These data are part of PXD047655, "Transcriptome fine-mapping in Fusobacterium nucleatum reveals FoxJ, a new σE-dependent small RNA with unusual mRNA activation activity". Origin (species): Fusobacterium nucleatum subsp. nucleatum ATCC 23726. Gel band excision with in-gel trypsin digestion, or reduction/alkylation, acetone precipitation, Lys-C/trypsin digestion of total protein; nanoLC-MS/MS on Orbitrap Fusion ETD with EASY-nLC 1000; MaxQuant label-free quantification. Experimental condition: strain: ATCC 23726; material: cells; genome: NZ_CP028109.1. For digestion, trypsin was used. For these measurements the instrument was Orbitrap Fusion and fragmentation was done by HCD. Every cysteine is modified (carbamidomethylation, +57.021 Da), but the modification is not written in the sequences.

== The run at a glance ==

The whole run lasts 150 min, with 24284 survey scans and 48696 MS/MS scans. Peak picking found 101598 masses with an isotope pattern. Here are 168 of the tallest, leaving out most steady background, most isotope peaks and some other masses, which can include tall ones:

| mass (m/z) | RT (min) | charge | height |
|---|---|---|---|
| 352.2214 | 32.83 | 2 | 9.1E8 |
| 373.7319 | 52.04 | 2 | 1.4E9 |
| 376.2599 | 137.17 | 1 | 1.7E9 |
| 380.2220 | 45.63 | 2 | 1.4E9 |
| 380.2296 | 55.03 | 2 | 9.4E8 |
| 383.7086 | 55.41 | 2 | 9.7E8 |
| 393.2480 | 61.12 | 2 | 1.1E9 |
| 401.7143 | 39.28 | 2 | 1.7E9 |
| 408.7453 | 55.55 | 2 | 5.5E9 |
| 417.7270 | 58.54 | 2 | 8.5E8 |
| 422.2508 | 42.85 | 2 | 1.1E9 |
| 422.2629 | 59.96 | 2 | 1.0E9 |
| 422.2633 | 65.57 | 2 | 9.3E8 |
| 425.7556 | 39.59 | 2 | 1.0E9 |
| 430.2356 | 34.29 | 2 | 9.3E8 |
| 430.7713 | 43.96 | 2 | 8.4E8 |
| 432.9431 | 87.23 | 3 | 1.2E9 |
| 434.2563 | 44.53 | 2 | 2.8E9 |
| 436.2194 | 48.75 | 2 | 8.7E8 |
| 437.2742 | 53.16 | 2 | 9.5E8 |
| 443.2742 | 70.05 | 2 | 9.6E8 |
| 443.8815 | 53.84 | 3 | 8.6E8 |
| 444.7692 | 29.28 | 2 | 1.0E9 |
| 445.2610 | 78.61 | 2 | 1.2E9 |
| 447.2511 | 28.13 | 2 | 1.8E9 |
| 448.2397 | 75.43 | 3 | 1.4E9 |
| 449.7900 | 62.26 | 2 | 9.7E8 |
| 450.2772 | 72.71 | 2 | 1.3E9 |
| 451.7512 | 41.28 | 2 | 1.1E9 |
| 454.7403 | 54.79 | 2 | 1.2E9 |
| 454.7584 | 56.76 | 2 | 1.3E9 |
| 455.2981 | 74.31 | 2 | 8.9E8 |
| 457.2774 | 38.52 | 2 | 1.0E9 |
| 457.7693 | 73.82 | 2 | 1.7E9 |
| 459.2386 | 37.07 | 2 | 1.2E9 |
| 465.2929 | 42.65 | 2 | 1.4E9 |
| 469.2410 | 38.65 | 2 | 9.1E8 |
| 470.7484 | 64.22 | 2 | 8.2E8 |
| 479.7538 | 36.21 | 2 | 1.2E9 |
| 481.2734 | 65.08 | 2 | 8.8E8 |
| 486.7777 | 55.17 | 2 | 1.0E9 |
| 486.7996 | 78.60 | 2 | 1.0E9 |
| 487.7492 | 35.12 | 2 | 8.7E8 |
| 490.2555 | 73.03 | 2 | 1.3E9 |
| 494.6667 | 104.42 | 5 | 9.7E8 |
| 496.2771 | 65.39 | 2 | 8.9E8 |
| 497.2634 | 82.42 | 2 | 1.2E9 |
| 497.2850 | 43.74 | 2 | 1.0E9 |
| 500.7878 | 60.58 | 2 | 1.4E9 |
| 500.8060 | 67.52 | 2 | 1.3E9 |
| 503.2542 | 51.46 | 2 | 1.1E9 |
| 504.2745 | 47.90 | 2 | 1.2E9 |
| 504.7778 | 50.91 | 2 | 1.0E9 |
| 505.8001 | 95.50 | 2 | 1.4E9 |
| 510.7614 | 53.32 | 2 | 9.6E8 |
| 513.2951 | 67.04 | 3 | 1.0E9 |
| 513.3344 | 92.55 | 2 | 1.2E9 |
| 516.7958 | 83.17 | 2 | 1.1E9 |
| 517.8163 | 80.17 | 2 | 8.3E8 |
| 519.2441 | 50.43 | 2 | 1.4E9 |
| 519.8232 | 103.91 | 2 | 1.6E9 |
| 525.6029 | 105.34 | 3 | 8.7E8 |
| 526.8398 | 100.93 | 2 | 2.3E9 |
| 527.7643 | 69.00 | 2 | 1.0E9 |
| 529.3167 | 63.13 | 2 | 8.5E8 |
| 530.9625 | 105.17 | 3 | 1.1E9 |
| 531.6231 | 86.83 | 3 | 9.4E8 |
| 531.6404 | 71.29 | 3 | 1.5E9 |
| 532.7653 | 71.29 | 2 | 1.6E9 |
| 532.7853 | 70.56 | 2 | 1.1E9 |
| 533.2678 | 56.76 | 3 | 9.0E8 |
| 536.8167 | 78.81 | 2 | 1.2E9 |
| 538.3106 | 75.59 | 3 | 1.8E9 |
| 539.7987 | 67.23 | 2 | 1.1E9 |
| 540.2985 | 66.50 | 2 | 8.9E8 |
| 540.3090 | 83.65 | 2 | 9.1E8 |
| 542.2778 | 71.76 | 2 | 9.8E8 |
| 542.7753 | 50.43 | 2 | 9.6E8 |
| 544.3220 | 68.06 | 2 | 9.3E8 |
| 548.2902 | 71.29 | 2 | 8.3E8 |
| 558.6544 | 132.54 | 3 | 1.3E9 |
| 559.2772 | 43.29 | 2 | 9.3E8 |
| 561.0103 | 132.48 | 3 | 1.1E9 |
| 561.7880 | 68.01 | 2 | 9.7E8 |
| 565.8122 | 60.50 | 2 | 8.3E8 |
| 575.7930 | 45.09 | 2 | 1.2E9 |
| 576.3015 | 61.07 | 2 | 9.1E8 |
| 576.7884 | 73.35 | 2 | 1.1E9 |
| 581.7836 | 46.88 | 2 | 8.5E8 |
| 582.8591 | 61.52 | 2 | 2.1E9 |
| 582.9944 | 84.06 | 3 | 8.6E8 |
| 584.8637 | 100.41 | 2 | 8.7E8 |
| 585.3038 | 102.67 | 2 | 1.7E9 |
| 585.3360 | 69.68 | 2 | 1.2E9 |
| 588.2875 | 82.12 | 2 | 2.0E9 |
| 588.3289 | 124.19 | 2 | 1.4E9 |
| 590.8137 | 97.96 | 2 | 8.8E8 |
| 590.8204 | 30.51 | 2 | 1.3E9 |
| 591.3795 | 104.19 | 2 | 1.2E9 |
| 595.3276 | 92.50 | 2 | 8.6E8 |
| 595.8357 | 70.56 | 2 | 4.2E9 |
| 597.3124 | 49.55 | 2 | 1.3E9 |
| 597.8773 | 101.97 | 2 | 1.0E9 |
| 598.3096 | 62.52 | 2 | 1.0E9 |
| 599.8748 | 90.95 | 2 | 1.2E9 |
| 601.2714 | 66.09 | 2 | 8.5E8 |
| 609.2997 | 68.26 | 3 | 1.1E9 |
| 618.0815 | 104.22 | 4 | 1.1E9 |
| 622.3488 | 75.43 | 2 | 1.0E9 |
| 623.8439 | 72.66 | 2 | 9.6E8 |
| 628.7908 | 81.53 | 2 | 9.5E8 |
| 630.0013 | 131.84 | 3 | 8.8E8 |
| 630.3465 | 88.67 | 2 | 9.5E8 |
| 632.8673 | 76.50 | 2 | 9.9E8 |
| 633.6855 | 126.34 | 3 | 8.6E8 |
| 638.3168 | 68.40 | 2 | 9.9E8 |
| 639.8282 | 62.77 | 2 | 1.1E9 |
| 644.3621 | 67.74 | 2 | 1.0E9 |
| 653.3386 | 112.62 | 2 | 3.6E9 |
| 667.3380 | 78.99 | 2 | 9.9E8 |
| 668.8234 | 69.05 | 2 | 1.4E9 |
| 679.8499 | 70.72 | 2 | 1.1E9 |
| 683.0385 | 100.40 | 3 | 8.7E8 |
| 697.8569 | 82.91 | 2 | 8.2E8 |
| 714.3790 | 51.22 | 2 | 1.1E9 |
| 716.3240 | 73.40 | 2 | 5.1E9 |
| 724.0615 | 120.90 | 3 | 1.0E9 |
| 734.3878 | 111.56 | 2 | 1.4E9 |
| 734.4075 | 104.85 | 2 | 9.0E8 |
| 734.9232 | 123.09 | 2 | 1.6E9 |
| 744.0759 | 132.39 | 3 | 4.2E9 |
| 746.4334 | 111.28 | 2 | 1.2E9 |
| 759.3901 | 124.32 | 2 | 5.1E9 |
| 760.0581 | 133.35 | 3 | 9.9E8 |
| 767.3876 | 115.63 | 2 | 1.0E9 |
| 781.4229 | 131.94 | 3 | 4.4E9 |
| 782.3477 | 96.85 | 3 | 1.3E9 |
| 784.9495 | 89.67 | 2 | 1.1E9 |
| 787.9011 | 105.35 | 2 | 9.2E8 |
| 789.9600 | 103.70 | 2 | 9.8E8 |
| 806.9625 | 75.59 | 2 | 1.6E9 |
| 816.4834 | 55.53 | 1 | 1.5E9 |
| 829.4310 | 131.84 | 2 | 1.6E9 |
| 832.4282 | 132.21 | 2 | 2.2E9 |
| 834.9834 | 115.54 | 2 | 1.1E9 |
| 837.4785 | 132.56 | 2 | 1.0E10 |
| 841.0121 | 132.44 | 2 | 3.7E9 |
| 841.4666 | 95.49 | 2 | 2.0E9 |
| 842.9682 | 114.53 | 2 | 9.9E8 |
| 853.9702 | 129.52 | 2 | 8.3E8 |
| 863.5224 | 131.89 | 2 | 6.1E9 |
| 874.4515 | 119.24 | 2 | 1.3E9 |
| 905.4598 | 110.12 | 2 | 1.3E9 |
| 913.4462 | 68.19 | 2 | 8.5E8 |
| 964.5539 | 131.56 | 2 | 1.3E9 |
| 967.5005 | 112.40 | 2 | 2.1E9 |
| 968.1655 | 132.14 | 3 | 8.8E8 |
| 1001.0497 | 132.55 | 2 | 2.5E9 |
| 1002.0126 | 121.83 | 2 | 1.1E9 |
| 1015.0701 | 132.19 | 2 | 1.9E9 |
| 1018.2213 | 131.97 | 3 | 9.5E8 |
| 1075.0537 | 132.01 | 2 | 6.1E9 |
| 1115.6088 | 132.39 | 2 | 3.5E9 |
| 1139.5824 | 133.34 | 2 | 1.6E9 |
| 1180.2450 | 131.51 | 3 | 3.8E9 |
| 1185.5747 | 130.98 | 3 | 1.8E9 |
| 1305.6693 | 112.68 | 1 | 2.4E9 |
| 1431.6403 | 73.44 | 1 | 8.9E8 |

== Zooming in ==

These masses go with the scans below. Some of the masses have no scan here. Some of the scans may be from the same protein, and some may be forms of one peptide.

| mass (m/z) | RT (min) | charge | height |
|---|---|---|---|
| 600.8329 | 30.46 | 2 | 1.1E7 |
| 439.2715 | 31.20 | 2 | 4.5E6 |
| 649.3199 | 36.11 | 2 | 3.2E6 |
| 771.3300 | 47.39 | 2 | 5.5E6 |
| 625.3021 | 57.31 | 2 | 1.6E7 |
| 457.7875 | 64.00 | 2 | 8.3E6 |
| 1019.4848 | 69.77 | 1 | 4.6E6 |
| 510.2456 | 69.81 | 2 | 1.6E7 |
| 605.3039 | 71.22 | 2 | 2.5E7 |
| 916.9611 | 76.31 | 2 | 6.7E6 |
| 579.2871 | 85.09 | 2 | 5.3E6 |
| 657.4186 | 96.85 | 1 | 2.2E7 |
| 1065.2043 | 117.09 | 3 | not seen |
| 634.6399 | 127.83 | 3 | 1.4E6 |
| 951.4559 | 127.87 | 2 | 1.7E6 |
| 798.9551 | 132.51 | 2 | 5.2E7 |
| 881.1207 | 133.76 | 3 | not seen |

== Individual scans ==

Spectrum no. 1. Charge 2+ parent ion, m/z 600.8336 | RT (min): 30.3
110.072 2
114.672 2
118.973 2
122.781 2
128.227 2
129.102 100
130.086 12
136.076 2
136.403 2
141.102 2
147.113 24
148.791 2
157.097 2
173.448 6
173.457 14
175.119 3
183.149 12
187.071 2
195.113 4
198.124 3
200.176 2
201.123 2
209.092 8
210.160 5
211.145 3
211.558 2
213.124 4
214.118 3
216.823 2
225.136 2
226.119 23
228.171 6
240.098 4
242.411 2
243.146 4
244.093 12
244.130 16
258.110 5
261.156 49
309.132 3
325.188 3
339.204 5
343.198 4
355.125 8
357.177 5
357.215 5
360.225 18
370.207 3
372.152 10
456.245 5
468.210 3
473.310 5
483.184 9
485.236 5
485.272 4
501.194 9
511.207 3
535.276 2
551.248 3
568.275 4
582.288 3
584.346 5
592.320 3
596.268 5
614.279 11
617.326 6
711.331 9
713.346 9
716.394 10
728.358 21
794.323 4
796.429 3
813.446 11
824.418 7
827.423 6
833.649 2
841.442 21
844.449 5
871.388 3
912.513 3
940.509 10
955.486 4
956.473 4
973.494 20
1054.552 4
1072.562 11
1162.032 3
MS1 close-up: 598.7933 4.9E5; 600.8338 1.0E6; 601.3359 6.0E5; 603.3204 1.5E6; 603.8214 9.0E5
Top hit: KVEQDQIVNK [confident]
From: Glycosyltransferase, group 2 family protein (HMPREF0397_0557, D5RBH2)
Peak assignments: 129.102 [y1-H2O] | 261.156 [y2] | 147.113 [y1] | 728.358 [b6] | 841.442 [b7] | 973.494 [y8] | 360.225 [y3] | 244.130 [y2-NH3] | 244.093 [int QD] | 130.086 [y1-NH3] | 1072.562 [y9] | 813.446 [a7] | 940.509 [b8] | 372.152 [int QDQ] | 716.394 [y6] | 501.194 [int EQDQ] | 711.331 [b6-NH3] | 824.418 [b7-NH3] | 827.423 [y7-NH3] | 228.171 [b2] | 473.310 [y4] | 844.449 [y7] | 357.177 [int VEQ] | 210.160 [b2-H2O] | 339.204 [b3-H2O] | 258.110 [int EQ] | 456.245 [int DQIV] | 485.236 [int QDQI] | 584.346 [y5-NH3] | 357.215 [b3] | 485.272 [b4] | 243.146 [y2-H2O] | 955.486 [y8-H2O] | 240.098 [int EQ-H2O] | 1054.552 [b9] | 956.473 [y8-NH3] | 343.198 [y3-NH3] | 592.320 [precursor-NH3²⁺] | 214.118 [int VN] | 582.288 [b5-H2O] | 912.513 [a8] | 211.145 [b2-NH3] | 200.176 [a2]

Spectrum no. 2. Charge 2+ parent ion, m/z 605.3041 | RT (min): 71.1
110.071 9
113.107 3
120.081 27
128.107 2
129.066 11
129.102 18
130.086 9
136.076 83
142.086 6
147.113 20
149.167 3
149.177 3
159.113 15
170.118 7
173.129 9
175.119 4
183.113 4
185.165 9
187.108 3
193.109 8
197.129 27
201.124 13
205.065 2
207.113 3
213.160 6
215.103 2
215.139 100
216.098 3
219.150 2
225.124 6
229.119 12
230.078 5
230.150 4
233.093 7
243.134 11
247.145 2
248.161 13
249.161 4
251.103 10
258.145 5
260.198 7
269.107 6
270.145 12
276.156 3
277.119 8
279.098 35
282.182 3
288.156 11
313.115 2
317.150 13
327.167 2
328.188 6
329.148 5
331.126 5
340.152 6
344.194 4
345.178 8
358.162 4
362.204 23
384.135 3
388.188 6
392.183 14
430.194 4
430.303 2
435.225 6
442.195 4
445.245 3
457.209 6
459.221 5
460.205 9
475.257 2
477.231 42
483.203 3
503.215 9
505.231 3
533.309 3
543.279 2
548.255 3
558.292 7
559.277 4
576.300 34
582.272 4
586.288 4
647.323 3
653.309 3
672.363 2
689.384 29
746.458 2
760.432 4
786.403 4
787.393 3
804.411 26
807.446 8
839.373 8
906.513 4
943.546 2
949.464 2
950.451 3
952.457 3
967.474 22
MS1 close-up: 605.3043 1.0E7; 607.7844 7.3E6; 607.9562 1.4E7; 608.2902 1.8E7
Top hit: EIYDLVDNTK [confident]
From: Glycosyltransferase, group 2 family protein (HMPREF0397_0557, D5RBH2)
Peak assignments: 215.139 [a2] | 136.076 [imm. Y] | 477.231 [y4] | 279.098 [int YD] | 576.300 [y5] | 689.384 [y6] | 804.411 [y7] | 362.204 [y3] | 967.474 [y8] | 147.113 [y1] | 129.102 [y1-H2O] | 392.183 [int IYD] | 201.124 [int DL-CO] | 248.161 [y2] | 229.119 [int DL] | 243.134 [b2] | 251.103 [int YD-CO] | 503.215 [b4-H2O] | 460.205 [y4-NH3] | 185.165 [int LV-CO] | 130.086 [y1-NH3] | 345.178 [y3-NH3] | 558.292 [y5-H2O] | 225.124 [b2-H2O] | 388.188 [b3-H2O] | 213.160 [int LV] | 328.188 [int DLV] | 459.221 [y4-H2O] | 331.126 [int DNT] | 329.148 [int VDN] | 230.078 [int DN] | 786.403 [y7-H2O] | 230.150 [y2-H2O] | 344.194 [y3-H2O] | 559.277 [y5-NH3] | 430.194 [int VDNT] | 216.098 [int NT] | 187.108 [int VD-CO] | 787.393 [y7-NH3] | 950.451 [y8-NH3] | 949.464 [y8-H2O] | 672.363 [y6-NH3] | 313.115 [int DNT-H2O] | 215.103 [int VD]

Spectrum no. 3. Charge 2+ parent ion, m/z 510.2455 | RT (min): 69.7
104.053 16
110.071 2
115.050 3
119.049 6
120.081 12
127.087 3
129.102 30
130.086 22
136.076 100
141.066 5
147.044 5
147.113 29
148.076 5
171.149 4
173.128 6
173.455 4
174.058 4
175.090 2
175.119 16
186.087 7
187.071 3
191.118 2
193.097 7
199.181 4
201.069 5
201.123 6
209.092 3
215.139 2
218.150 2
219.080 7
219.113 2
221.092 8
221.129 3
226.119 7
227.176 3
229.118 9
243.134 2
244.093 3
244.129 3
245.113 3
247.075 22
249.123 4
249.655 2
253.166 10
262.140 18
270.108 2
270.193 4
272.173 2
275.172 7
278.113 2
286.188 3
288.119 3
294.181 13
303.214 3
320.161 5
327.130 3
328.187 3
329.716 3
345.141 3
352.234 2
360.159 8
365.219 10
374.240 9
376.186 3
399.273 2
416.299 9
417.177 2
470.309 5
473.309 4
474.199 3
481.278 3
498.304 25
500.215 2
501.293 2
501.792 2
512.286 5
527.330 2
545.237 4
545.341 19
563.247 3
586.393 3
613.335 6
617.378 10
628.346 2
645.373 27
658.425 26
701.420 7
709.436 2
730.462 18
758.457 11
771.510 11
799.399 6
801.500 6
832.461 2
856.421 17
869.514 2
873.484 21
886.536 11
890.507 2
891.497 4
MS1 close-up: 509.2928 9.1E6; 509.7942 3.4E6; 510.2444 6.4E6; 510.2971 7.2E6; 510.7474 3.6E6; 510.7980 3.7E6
Top hit: YGGETFAFK [confident]
From: Glycosyltransferase, group 2 family protein (HMPREF0397_0557, D5RBH2)
Peak assignments: 136.076 [imm. Y] | 129.102 [y1-H2O] | 147.113 [y1] | 130.086 [y1-NH3] | 856.421 [y8] | 294.181 [y2] | 120.081 [imm. F] | 365.219 [y3] | 221.092 [b2] | 193.097 [a2] | 613.335 [y5] | 799.399 [y7] | 320.161 [int TFA] | 512.286 [y4] | 288.119 [int GET] | 345.141 [int GGET] | 244.093 [int GGE] | 270.108 [int GET-H2O] | 278.113 [b3]
Another precursor seems to contribute: MDILEIKR, charge 2, m/z 509.29; its peaks: 175.119 [y1] | 247.075 [b2] | 303.214 [y2] | 360.159 [b3] | 416.299 [y3] | 545.341 [y4] | 658.425 [y5] | 771.510 [y6] | 886.536 [y7]

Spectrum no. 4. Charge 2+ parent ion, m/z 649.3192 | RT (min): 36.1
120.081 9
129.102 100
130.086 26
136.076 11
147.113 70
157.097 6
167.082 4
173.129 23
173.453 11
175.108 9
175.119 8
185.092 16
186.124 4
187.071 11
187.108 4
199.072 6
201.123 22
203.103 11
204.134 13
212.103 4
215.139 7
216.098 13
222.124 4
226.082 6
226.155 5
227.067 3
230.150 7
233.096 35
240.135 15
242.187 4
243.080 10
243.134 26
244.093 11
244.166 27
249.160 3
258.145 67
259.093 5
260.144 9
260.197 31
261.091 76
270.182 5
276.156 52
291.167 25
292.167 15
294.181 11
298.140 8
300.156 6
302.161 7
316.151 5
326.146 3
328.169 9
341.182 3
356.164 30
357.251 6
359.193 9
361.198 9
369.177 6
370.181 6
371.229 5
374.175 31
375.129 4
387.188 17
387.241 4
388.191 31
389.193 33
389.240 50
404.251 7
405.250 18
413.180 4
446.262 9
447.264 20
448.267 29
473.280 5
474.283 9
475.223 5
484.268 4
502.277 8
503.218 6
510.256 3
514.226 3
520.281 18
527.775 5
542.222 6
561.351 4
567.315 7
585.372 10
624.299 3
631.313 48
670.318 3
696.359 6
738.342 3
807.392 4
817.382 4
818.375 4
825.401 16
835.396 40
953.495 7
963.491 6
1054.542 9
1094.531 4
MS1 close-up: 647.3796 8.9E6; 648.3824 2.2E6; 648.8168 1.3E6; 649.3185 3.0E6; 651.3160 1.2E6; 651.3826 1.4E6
Top hit: NETKEEYLSGK [confident]
From: YibE/F-like protein (HMPREF0397_1231, D5RDE6)
Peak assignments: 129.102 [y1-H2O] | 147.113 [y1] | 130.086 [y1-NH3] | 291.167 [y3] | 825.401 [y7] | 204.134 [y2] | 216.098 [a2] | 244.093 [b2] | 136.076 [imm. Y] | 1054.542 [y9] | 404.251 [y4] | 953.495 [y8] | 567.315 [y5] | 696.359 [y6] | 226.082 [b2-H2O] | 527.775 [y9²⁺] | 807.392 [y7-H2O] | 186.124 [y2-H2O] | 187.108 [y2-NH3] | 227.067 [b2-NH3]

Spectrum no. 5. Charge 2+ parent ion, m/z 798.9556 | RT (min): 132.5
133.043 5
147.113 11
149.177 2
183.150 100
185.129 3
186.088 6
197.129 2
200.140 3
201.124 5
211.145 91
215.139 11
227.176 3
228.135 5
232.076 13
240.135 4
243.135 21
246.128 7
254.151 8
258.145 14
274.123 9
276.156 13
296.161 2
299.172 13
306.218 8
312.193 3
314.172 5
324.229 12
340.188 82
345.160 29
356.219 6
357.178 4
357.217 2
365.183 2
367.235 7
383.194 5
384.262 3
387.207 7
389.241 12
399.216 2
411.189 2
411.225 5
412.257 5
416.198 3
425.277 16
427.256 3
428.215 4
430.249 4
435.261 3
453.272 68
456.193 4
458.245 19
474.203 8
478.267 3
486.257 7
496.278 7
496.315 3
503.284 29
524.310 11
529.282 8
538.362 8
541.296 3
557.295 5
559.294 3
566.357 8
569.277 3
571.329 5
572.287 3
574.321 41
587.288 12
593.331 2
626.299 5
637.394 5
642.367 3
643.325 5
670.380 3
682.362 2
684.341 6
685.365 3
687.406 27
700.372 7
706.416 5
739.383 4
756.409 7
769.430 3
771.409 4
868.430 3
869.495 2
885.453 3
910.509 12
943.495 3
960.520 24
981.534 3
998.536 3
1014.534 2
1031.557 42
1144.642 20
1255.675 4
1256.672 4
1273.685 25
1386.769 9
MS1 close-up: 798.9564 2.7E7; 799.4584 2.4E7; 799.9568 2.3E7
Top hit: LPIEIACIIANLEK [confident]
From: Polyprenyl synthetase (ispA, D5RBT3)
Peak assignments: 183.150 [a2] | 211.145 [b2] | 340.188 [int PIE] | 453.272 [b4] | 1031.557 [y9] | 574.321 [y5] | 345.160 [int IAC] | 503.284 [y4] | 687.406 [y6] | 1273.685 [y11] | 960.520 [y8] | 243.135 [int IE] | 1144.642 [y10] | 458.245 [int IACI] | 425.277 [a4] | 258.145 [y2-H2O] | 276.156 [y2] | 232.076 [int AC] | 299.172 [int IAN] | 324.229 [b3] | 910.509 [b8] | 389.241 [y3] | 524.310 [int PIEIA] | 215.139 [int IE-CO] | 147.113 [y1] | 274.123 [int CI] | 1386.769 [y12] | 538.362 [a5] | 306.218 [b3-H2O] | 474.203 [int EIAC] | 566.357 [b5] | 387.207 [int CII] | 486.257 [y4-NH3] | 246.128 [int CI-CO] | 684.341 [int PIEIAC] | 186.088 [int AN] | 356.219 [int IEI] | 412.257 [int IIAN] | 637.394 [b6] | 228.135 [int NL] | 133.043 [imm. C(cam)] | 557.295 [y5-NH3] | 314.172 [int EIA] | 428.215 [int ANLE] | 357.178 [int NLE] | 1256.672 [y11-H2O+i] | 1255.675 [y11-H2O] | 435.261 [b4-H2O] | 943.495 [y8-NH3] | 200.140 [int NL-CO] | 227.176 [int II] | 185.129 [int IA] | 670.380 [y6-NH3] | 427.256 [int IEIA] | 1014.534 [y9-NH3] | 296.161 [int EIA-H2O]

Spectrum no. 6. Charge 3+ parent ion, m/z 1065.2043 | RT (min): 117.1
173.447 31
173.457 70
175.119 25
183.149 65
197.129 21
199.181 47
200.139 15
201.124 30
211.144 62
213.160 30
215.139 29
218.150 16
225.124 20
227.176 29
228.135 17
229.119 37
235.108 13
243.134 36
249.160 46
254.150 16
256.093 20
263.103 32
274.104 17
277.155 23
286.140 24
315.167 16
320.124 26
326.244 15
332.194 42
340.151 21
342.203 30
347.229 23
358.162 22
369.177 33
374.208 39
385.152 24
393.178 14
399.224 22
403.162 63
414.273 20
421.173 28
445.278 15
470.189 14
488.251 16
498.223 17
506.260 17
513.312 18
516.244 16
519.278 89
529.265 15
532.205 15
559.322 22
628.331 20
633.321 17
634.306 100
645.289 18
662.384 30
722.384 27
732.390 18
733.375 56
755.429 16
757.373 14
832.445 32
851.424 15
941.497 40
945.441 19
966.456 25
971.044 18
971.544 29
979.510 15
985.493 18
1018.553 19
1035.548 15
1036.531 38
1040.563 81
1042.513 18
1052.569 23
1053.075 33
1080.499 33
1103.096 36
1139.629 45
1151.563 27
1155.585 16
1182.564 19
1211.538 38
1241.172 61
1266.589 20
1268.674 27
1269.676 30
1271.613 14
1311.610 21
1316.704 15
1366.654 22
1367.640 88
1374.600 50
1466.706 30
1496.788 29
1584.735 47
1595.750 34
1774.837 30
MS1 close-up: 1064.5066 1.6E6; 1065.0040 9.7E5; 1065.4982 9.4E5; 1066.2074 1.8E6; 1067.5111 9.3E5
Top hit: LLDGIDKGEVVEIDLPIYMNDEYNINAK [confident]
From: YibE/F-like protein (HMPREF0397_1231, D5RDE6)
Peak assignments: 1040.563 [b10] | 1374.600 [y11] | 1584.735 [y13] | 199.181 [a2] | 1139.629 [b11] | 332.194 [y3] | 941.497 [b9] | 374.208 [int PIY] | 1211.538 [y10] | 1080.499 [y9] | 1269.676 [b12+i] | 342.203 [b3] | 201.124 [y2-NH3] | 1496.788 [b14] | 227.176 [b2] | 722.384 [y6] | 1268.674 [b12] | 966.456 [y8] | 286.140 [int LDG] | 399.224 [b4] | 559.322 [y5] | 1366.654 [b24-NH3²⁺] | 358.162 [int EID] | 340.151 [int EID-H2O] | 315.167 [y3-NH3] | 218.150 [y2] | 755.429 [b7] | 445.278 [y4] | 200.139 [y2-H2O] | 851.424 [y7]

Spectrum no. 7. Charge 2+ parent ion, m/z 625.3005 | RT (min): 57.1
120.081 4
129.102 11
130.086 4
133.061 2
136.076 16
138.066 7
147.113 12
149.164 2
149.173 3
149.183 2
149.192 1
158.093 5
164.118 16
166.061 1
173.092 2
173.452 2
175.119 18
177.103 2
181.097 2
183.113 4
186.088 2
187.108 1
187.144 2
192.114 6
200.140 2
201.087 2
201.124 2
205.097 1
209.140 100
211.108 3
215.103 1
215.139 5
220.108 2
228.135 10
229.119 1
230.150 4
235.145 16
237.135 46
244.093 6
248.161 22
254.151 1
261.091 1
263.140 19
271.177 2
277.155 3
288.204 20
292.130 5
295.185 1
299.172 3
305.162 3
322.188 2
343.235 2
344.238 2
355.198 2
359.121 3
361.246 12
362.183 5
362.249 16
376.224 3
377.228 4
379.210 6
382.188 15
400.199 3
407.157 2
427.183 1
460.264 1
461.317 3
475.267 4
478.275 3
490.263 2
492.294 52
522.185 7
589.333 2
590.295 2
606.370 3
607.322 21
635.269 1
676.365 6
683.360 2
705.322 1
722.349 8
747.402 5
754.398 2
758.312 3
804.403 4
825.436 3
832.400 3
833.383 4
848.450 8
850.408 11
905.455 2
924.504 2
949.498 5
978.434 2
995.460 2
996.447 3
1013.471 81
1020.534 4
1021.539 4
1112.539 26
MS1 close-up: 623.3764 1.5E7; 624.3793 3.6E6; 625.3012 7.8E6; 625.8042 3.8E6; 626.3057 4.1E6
Top hit: HVYQDDIGFR [confident]
From: Glycosyltransferase, group 2 family protein (HMPREF0397_0557, D5RBH2)
Peak assignments: 209.140 [a2] | 1013.471 [y8] | 492.294 [y4] | 237.135 [b2] | 1112.539 [y9] | 607.322 [y5] | 263.140 [int VY] | 175.119 [y1] | 136.076 [imm. Y] | 235.145 [int VY-CO] | 382.188 [b3-H2O] | 850.408 [y7] | 722.349 [y6] | 522.185 [int YQDD] | 379.210 [y3] | 244.093 [int QD] | 158.093 [y1-NH3] | 292.130 [int YQ] | 362.183 [y3-NH3] | 833.383 [y7-NH3] | 120.081 [imm. F] | 475.267 [y4-NH3] | 758.312 [b6] | 359.121 [int QDD] | 305.162 [y2-NH3] | 996.447 [y8-NH3] | 832.400 [y7-H2O] | 400.199 [b3] | 201.124 [int DI-CO] | 177.103 [int GF-CO] | 590.295 [y5-NH3] | 322.188 [y2] | 407.157 [int YQD] | 995.460 [y8-H2O] | 205.097 [int GF] | 705.322 [y6-NH3] | 229.119 [int DI]

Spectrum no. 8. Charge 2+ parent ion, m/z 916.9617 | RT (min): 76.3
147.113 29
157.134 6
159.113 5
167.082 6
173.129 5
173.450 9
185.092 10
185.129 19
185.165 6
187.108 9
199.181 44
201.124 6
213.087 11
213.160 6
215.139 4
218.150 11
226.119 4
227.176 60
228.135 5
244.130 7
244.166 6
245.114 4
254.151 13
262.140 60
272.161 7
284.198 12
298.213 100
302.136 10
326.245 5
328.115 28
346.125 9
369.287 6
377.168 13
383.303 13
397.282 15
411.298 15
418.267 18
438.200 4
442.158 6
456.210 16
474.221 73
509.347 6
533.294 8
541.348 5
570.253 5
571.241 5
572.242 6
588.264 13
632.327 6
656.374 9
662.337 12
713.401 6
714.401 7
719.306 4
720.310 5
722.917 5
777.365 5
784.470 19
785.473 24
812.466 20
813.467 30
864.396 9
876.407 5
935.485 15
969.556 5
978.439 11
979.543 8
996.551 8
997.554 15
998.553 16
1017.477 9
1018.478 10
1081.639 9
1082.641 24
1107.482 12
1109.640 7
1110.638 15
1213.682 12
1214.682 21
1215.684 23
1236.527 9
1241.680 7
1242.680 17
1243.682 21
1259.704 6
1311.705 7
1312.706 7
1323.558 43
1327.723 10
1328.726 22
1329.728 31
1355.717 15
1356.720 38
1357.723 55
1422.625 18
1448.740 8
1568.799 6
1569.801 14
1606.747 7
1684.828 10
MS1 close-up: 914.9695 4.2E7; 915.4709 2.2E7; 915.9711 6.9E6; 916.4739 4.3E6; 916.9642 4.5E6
Top hit: IIALVSEENSDEDSIAK [confident]
From: YibE/F-like protein (HMPREF0397_1231, D5RDE6)
Peak assignments: 298.213 [b3] | 227.176 [b2] | 199.181 [a2] | 1323.558 [y12] | 147.113 [y1] | 328.115 [int SEE-H2O] | 1422.625 [y13] | 418.267 [y4] | 397.282 [int IALV] | 411.298 [b4] | 383.303 [a4] | 254.151 [int SIA-H2O] | 1107.482 [y10] | 662.337 [y6] | 284.198 [int ALV] | 978.439 [y9] | 218.150 [y2] | 864.396 [y8] | 1236.527 [y11] | 346.125 [int SEE] | 533.294 [y5] | 1606.747 [y15] | 272.161 [int SIA] | 201.124 [y2-NH3] | 777.365 [y7]

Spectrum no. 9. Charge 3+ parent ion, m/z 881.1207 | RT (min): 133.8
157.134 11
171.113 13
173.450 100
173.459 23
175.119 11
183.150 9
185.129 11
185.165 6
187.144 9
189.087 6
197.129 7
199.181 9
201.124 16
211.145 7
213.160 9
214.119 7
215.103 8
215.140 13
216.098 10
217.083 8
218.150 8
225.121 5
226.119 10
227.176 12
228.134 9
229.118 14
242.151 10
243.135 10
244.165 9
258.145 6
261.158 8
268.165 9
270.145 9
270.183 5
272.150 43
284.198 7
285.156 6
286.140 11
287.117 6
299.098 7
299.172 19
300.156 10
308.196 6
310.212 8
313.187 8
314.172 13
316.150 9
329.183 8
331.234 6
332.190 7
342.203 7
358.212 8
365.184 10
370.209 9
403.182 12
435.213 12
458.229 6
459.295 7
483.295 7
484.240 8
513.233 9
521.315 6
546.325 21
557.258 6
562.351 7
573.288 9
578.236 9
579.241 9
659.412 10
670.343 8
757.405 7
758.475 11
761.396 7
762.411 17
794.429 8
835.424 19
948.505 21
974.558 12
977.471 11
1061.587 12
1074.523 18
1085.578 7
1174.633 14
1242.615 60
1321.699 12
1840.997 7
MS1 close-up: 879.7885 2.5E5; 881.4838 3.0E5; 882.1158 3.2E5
Top hit: unidentified

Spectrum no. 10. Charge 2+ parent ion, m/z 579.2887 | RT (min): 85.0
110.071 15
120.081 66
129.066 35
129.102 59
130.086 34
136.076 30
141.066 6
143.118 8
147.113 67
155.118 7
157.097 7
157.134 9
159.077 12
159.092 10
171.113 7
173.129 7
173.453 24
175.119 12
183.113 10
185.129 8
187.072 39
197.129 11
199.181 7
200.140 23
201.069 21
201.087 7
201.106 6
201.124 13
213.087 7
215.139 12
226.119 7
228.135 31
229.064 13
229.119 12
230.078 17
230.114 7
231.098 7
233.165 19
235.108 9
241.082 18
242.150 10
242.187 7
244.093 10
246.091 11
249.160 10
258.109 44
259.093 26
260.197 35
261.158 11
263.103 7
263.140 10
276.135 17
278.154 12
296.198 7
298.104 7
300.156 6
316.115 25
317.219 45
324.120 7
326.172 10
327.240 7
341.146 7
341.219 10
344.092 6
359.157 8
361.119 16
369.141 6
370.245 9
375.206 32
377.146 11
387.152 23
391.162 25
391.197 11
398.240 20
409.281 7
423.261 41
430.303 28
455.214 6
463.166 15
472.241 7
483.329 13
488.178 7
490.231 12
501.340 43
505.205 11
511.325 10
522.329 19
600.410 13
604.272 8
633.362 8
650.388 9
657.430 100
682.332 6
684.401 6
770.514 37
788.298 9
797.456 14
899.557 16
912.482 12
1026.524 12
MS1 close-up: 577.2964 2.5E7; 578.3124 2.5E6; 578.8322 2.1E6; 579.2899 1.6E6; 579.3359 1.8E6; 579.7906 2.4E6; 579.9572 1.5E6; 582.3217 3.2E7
Top hit: MNDFQVYLK [confident]
From: Polyprenyl synthetase (ispA, D5RBT3)
Peak assignments: 147.113 [y1] | 120.081 [imm. F] | 129.102 [y1-H2O] | 423.261 [y3] | 260.197 [y2] | 130.086 [y1-NH3] | 375.206 [int FQV] | 136.076 [imm. Y] | 391.162 [int DFQ] | 522.329 [y4] | 361.119 [b3] | 797.456 [y6] | 229.064 [b2-NH3] | 1026.524 [y8] | 490.231 [int DFQV] | 912.482 [y7] | 505.205 [int NDFQ] | 246.091 [b2] | 391.197 [int QVY] | 377.146 [int NDF] | 650.388 [y5] | 633.362 [y5-NH3] | 242.187 [y2-H2O] | 344.092 [b3-NH3]

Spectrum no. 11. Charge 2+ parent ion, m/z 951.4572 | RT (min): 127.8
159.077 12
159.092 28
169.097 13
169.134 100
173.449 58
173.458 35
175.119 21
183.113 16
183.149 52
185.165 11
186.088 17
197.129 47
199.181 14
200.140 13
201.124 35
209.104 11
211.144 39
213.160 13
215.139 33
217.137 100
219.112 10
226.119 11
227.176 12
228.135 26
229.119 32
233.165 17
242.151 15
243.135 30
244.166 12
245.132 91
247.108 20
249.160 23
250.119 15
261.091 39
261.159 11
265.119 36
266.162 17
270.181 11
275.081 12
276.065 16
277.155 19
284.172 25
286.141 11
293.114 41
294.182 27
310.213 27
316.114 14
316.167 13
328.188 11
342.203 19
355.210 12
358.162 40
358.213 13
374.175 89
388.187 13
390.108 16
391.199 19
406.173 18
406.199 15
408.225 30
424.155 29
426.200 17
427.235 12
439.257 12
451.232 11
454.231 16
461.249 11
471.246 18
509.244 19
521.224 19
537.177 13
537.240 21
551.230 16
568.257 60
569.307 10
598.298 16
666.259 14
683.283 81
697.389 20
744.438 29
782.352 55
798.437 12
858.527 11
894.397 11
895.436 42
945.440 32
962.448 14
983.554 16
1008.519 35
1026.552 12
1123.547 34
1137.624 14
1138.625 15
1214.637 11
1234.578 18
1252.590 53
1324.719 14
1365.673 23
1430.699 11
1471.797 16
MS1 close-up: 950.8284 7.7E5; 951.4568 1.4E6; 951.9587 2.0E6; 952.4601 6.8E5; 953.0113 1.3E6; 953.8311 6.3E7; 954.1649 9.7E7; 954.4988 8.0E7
Top hit: LMEYIEDLLVDCNFK [confident]
From: Glycosyltransferase, group 2 family protein (HMPREF0397_0557, D5RBH2)
Peak assignments: 217.137 [a2] | 245.132 [b2] | 374.175 [b3] | 683.283 [y5] | 568.257 [y4] | 782.352 [y6] | 1252.590 [y10] | 895.436 [y7] | 358.162 [int IED] | 1008.519 [y8] | 1123.547 [y9] | 408.225 [y3] | 424.155 [int MEY] | 294.182 [y2] | 1365.673 [y11] | 537.240 [b4] | 342.203 [int DLL] | 391.199 [y3-NH3] | 509.244 [a4] | 277.155 [y2-NH3] | 521.224 [int YIED] | 1234.578 [y10-H2O] | 471.246 [int IEDL] | 551.230 [y4-NH3] | 390.108 [int DCN] | 406.199 [int EYI] | 666.259 [y5-NH3] | 537.177 [int DCNF] | 388.187 [int EYI-H2O] | 328.188 [int LVD] | 894.397 [b7]

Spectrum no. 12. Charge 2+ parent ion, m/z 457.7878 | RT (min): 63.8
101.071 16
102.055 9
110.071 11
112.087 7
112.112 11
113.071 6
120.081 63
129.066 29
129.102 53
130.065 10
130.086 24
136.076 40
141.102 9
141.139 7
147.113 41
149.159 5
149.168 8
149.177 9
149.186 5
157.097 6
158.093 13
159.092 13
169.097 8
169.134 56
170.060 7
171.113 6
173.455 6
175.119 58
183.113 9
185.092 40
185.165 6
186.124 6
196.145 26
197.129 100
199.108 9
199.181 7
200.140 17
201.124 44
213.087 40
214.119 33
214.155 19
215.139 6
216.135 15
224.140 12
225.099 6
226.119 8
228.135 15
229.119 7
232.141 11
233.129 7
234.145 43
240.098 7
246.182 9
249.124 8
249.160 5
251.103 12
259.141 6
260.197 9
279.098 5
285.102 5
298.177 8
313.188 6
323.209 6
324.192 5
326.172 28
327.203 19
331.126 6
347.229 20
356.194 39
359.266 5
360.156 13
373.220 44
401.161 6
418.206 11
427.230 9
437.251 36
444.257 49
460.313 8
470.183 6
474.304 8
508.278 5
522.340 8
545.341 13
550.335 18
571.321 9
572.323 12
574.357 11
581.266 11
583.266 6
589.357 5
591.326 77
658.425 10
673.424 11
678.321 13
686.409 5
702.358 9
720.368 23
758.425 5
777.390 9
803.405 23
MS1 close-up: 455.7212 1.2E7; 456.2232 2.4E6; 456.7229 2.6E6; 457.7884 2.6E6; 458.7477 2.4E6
Top hit: QIVNIISK [confident]
From: Polyprenyl synthetase (ispA, D5RBT3)
Peak assignments: 129.102 [y1-H2O] | 234.145 [y2] | 147.113 [y1] | 437.251 [b4-H2O] | 130.086 [y1-NH3] | 347.229 [y3] | 214.155 [a2] | 550.335 [b5-H2O] | 101.071 [a1] | 216.135 [y2-H2O] | 224.140 [b2-H2O] | 574.357 [y5] | 673.424 [y6] | 460.313 [y4] | 323.209 [b3-H2O] | 324.192 [b3-NH3]

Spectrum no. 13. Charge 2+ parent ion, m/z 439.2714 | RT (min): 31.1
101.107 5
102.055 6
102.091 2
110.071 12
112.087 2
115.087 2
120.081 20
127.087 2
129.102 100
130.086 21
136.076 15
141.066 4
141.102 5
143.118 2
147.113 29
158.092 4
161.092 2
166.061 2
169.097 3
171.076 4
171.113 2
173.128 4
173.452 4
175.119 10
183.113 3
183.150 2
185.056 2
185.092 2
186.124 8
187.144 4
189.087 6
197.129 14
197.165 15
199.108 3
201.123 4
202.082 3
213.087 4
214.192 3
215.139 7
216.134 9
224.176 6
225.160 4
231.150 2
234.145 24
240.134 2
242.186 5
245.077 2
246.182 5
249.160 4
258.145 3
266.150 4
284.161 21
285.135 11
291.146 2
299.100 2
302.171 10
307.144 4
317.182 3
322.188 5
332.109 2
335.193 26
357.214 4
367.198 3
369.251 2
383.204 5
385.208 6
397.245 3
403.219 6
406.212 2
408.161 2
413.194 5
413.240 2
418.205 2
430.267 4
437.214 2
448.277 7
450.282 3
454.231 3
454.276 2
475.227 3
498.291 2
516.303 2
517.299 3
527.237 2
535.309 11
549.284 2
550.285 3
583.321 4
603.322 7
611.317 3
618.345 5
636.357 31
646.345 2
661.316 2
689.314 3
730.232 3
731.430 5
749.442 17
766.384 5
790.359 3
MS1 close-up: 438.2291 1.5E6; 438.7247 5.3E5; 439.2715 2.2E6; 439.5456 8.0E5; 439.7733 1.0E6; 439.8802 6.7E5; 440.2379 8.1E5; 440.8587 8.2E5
Top hit: KLTSLTSK [confident]
From: MORN repeat protein (HMPREF0397_1172, D5RD87)
Peak assignments: 129.102 [y1-H2O] | 636.357 [y6] | 147.113 [y1] | 335.193 [y3] | 234.145 [y2] | 130.086 [y1-NH3] | 284.161 [int LTS-H2O] | 749.442 [y7] | 535.309 [y5] | 302.171 [int LTS] | 216.134 [y2-H2O] | 448.277 [y4] | 403.219 [int TSLT] | 224.176 [b2-H2O] | 101.107 [a1] | 731.430 [b7] | 242.186 [b2] | 618.345 [y6-H2O] | 225.160 [b2-NH3] | 430.267 [b4] | 357.214 [b7-H2O²⁺] | 517.299 [y5-H2O] | 317.182 [y3-H2O] | 214.192 [a2] | 413.240 [b4-NH3]

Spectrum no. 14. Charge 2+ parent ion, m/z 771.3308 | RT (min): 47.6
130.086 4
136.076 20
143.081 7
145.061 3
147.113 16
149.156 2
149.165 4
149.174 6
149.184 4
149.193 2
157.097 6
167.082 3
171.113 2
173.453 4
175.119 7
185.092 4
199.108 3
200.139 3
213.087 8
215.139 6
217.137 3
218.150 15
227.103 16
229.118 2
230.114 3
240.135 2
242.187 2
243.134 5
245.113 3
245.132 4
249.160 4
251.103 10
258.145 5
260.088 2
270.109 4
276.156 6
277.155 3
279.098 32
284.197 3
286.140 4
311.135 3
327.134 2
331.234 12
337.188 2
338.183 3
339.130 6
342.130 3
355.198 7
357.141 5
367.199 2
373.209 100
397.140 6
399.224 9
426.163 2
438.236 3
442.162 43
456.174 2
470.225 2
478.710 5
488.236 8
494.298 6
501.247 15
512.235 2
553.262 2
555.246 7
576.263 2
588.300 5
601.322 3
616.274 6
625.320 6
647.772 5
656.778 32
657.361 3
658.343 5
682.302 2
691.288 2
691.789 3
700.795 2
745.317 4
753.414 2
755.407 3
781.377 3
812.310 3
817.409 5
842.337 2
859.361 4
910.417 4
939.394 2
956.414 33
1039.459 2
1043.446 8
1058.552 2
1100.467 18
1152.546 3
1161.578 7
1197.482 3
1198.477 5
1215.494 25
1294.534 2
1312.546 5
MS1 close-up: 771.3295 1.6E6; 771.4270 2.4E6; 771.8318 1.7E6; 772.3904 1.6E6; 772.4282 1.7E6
Top hit: AASPN[+0.9840]GSPNEDYYR [confident]
From: Glycosyltransferase, group 2 family protein (HMPREF0397_0557, D5RBH2)
Peak assignments: 442.162 [int DYY] | 956.414 [y7] | 656.778 [y11²⁺] | 1215.494 [y10] | 136.076 [imm. Y] | 1100.467 [y9] | 501.247 [y3] | 1043.446 [y8] | 143.081 [b2] | 175.119 [y1] | 616.274 [y4] | 478.710 [y7²⁺] | 1312.546 [y11] | 357.141 [int SPN[+0.9840]G] | 647.772 [y11-H2O²⁺] | 1198.477 [y10-NH3] | 270.109 [int PN[+0.9840]G] | 859.361 [y6] | 745.317 [y5] | 230.114 [b3] | 1197.482 [y10-H2O] | 338.183 [y2] | 691.789 [y12-H2O²⁺+i] | 456.174 [int PNED] | 691.288 [y12-H2O²⁺] | 1294.534 [y11-H2O] | 260.088 [int N[+0.9840]GS] | 939.394 [y7-NH3] | 842.337 [y6-NH3]

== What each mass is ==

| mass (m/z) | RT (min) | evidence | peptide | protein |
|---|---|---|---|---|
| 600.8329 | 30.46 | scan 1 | KVEQDQIVNK | Glycosyltransferase, group 2 family protein (D5RBH2) |
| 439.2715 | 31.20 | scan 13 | KLTSLTSK | MORN repeat protein (D5RD87) |
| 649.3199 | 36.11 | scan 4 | NETKEEYLSGK | YibE/F-like protein (D5RDE6) |
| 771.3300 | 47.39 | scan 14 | AASPN[+0.9840]GSPNEDYYR | Glycosyltransferase, group 2 family protein (D5RBH2) |
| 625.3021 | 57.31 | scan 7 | HVYQDDIGFR | Glycosyltransferase, group 2 family protein (D5RBH2) |
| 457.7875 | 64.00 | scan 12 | QIVNIISK | ispA |
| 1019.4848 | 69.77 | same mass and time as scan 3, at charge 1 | YGGETFAFK | Glycosyltransferase, group 2 family protein (D5RBH2) |
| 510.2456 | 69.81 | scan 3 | YGGETFAFK | Glycosyltransferase, group 2 family protein (D5RBH2) |
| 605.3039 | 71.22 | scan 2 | EIYDLVDNTK | Glycosyltransferase, group 2 family protein (D5RBH2) |
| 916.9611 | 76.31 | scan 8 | IIALVSEENSDEDSIAK | YibE/F-like protein (D5RDE6) |
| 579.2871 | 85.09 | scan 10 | MNDFQVYLK | ispA |
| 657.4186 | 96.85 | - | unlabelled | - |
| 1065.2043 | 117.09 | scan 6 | LLDGIDKGEVVEIDLPIYMNDEYNINAK | YibE/F-like protein (D5RDE6) |
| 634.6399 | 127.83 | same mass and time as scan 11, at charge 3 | LMEYIEDLLVDCNFK | Glycosyltransferase, group 2 family protein (D5RBH2) |
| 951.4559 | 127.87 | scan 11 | LMEYIEDLLVDCNFK | Glycosyltransferase, group 2 family protein (D5RBH2) |
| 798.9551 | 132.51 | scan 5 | LPIEIACIIANLEK | ispA |
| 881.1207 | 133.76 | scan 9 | unlabelled | - |

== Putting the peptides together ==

- Scans 1, 2, 3, 7, 11 and 14: 6 peptides of Glycosyltransferase, group 2 family protein (HMPREF0397_0557, D5RBH2). These scans cover residues 46-60, 63-72, 144-163, 221-229 and 241-254 of its 286 residues.
- Scans 4, 6 and 8: 3 peptides of YibE/F-like protein (HMPREF0397_1231, D5RDE6). These scans cover residues 27-54 and 62-89 of its 369 residues.
- Scans 5, 10 and 12: 3 peptides of Polyprenyl synthetase (ispA, D5RBT3). These scans cover residues 1-9, 137-144 and 188-201 of its 297 residues.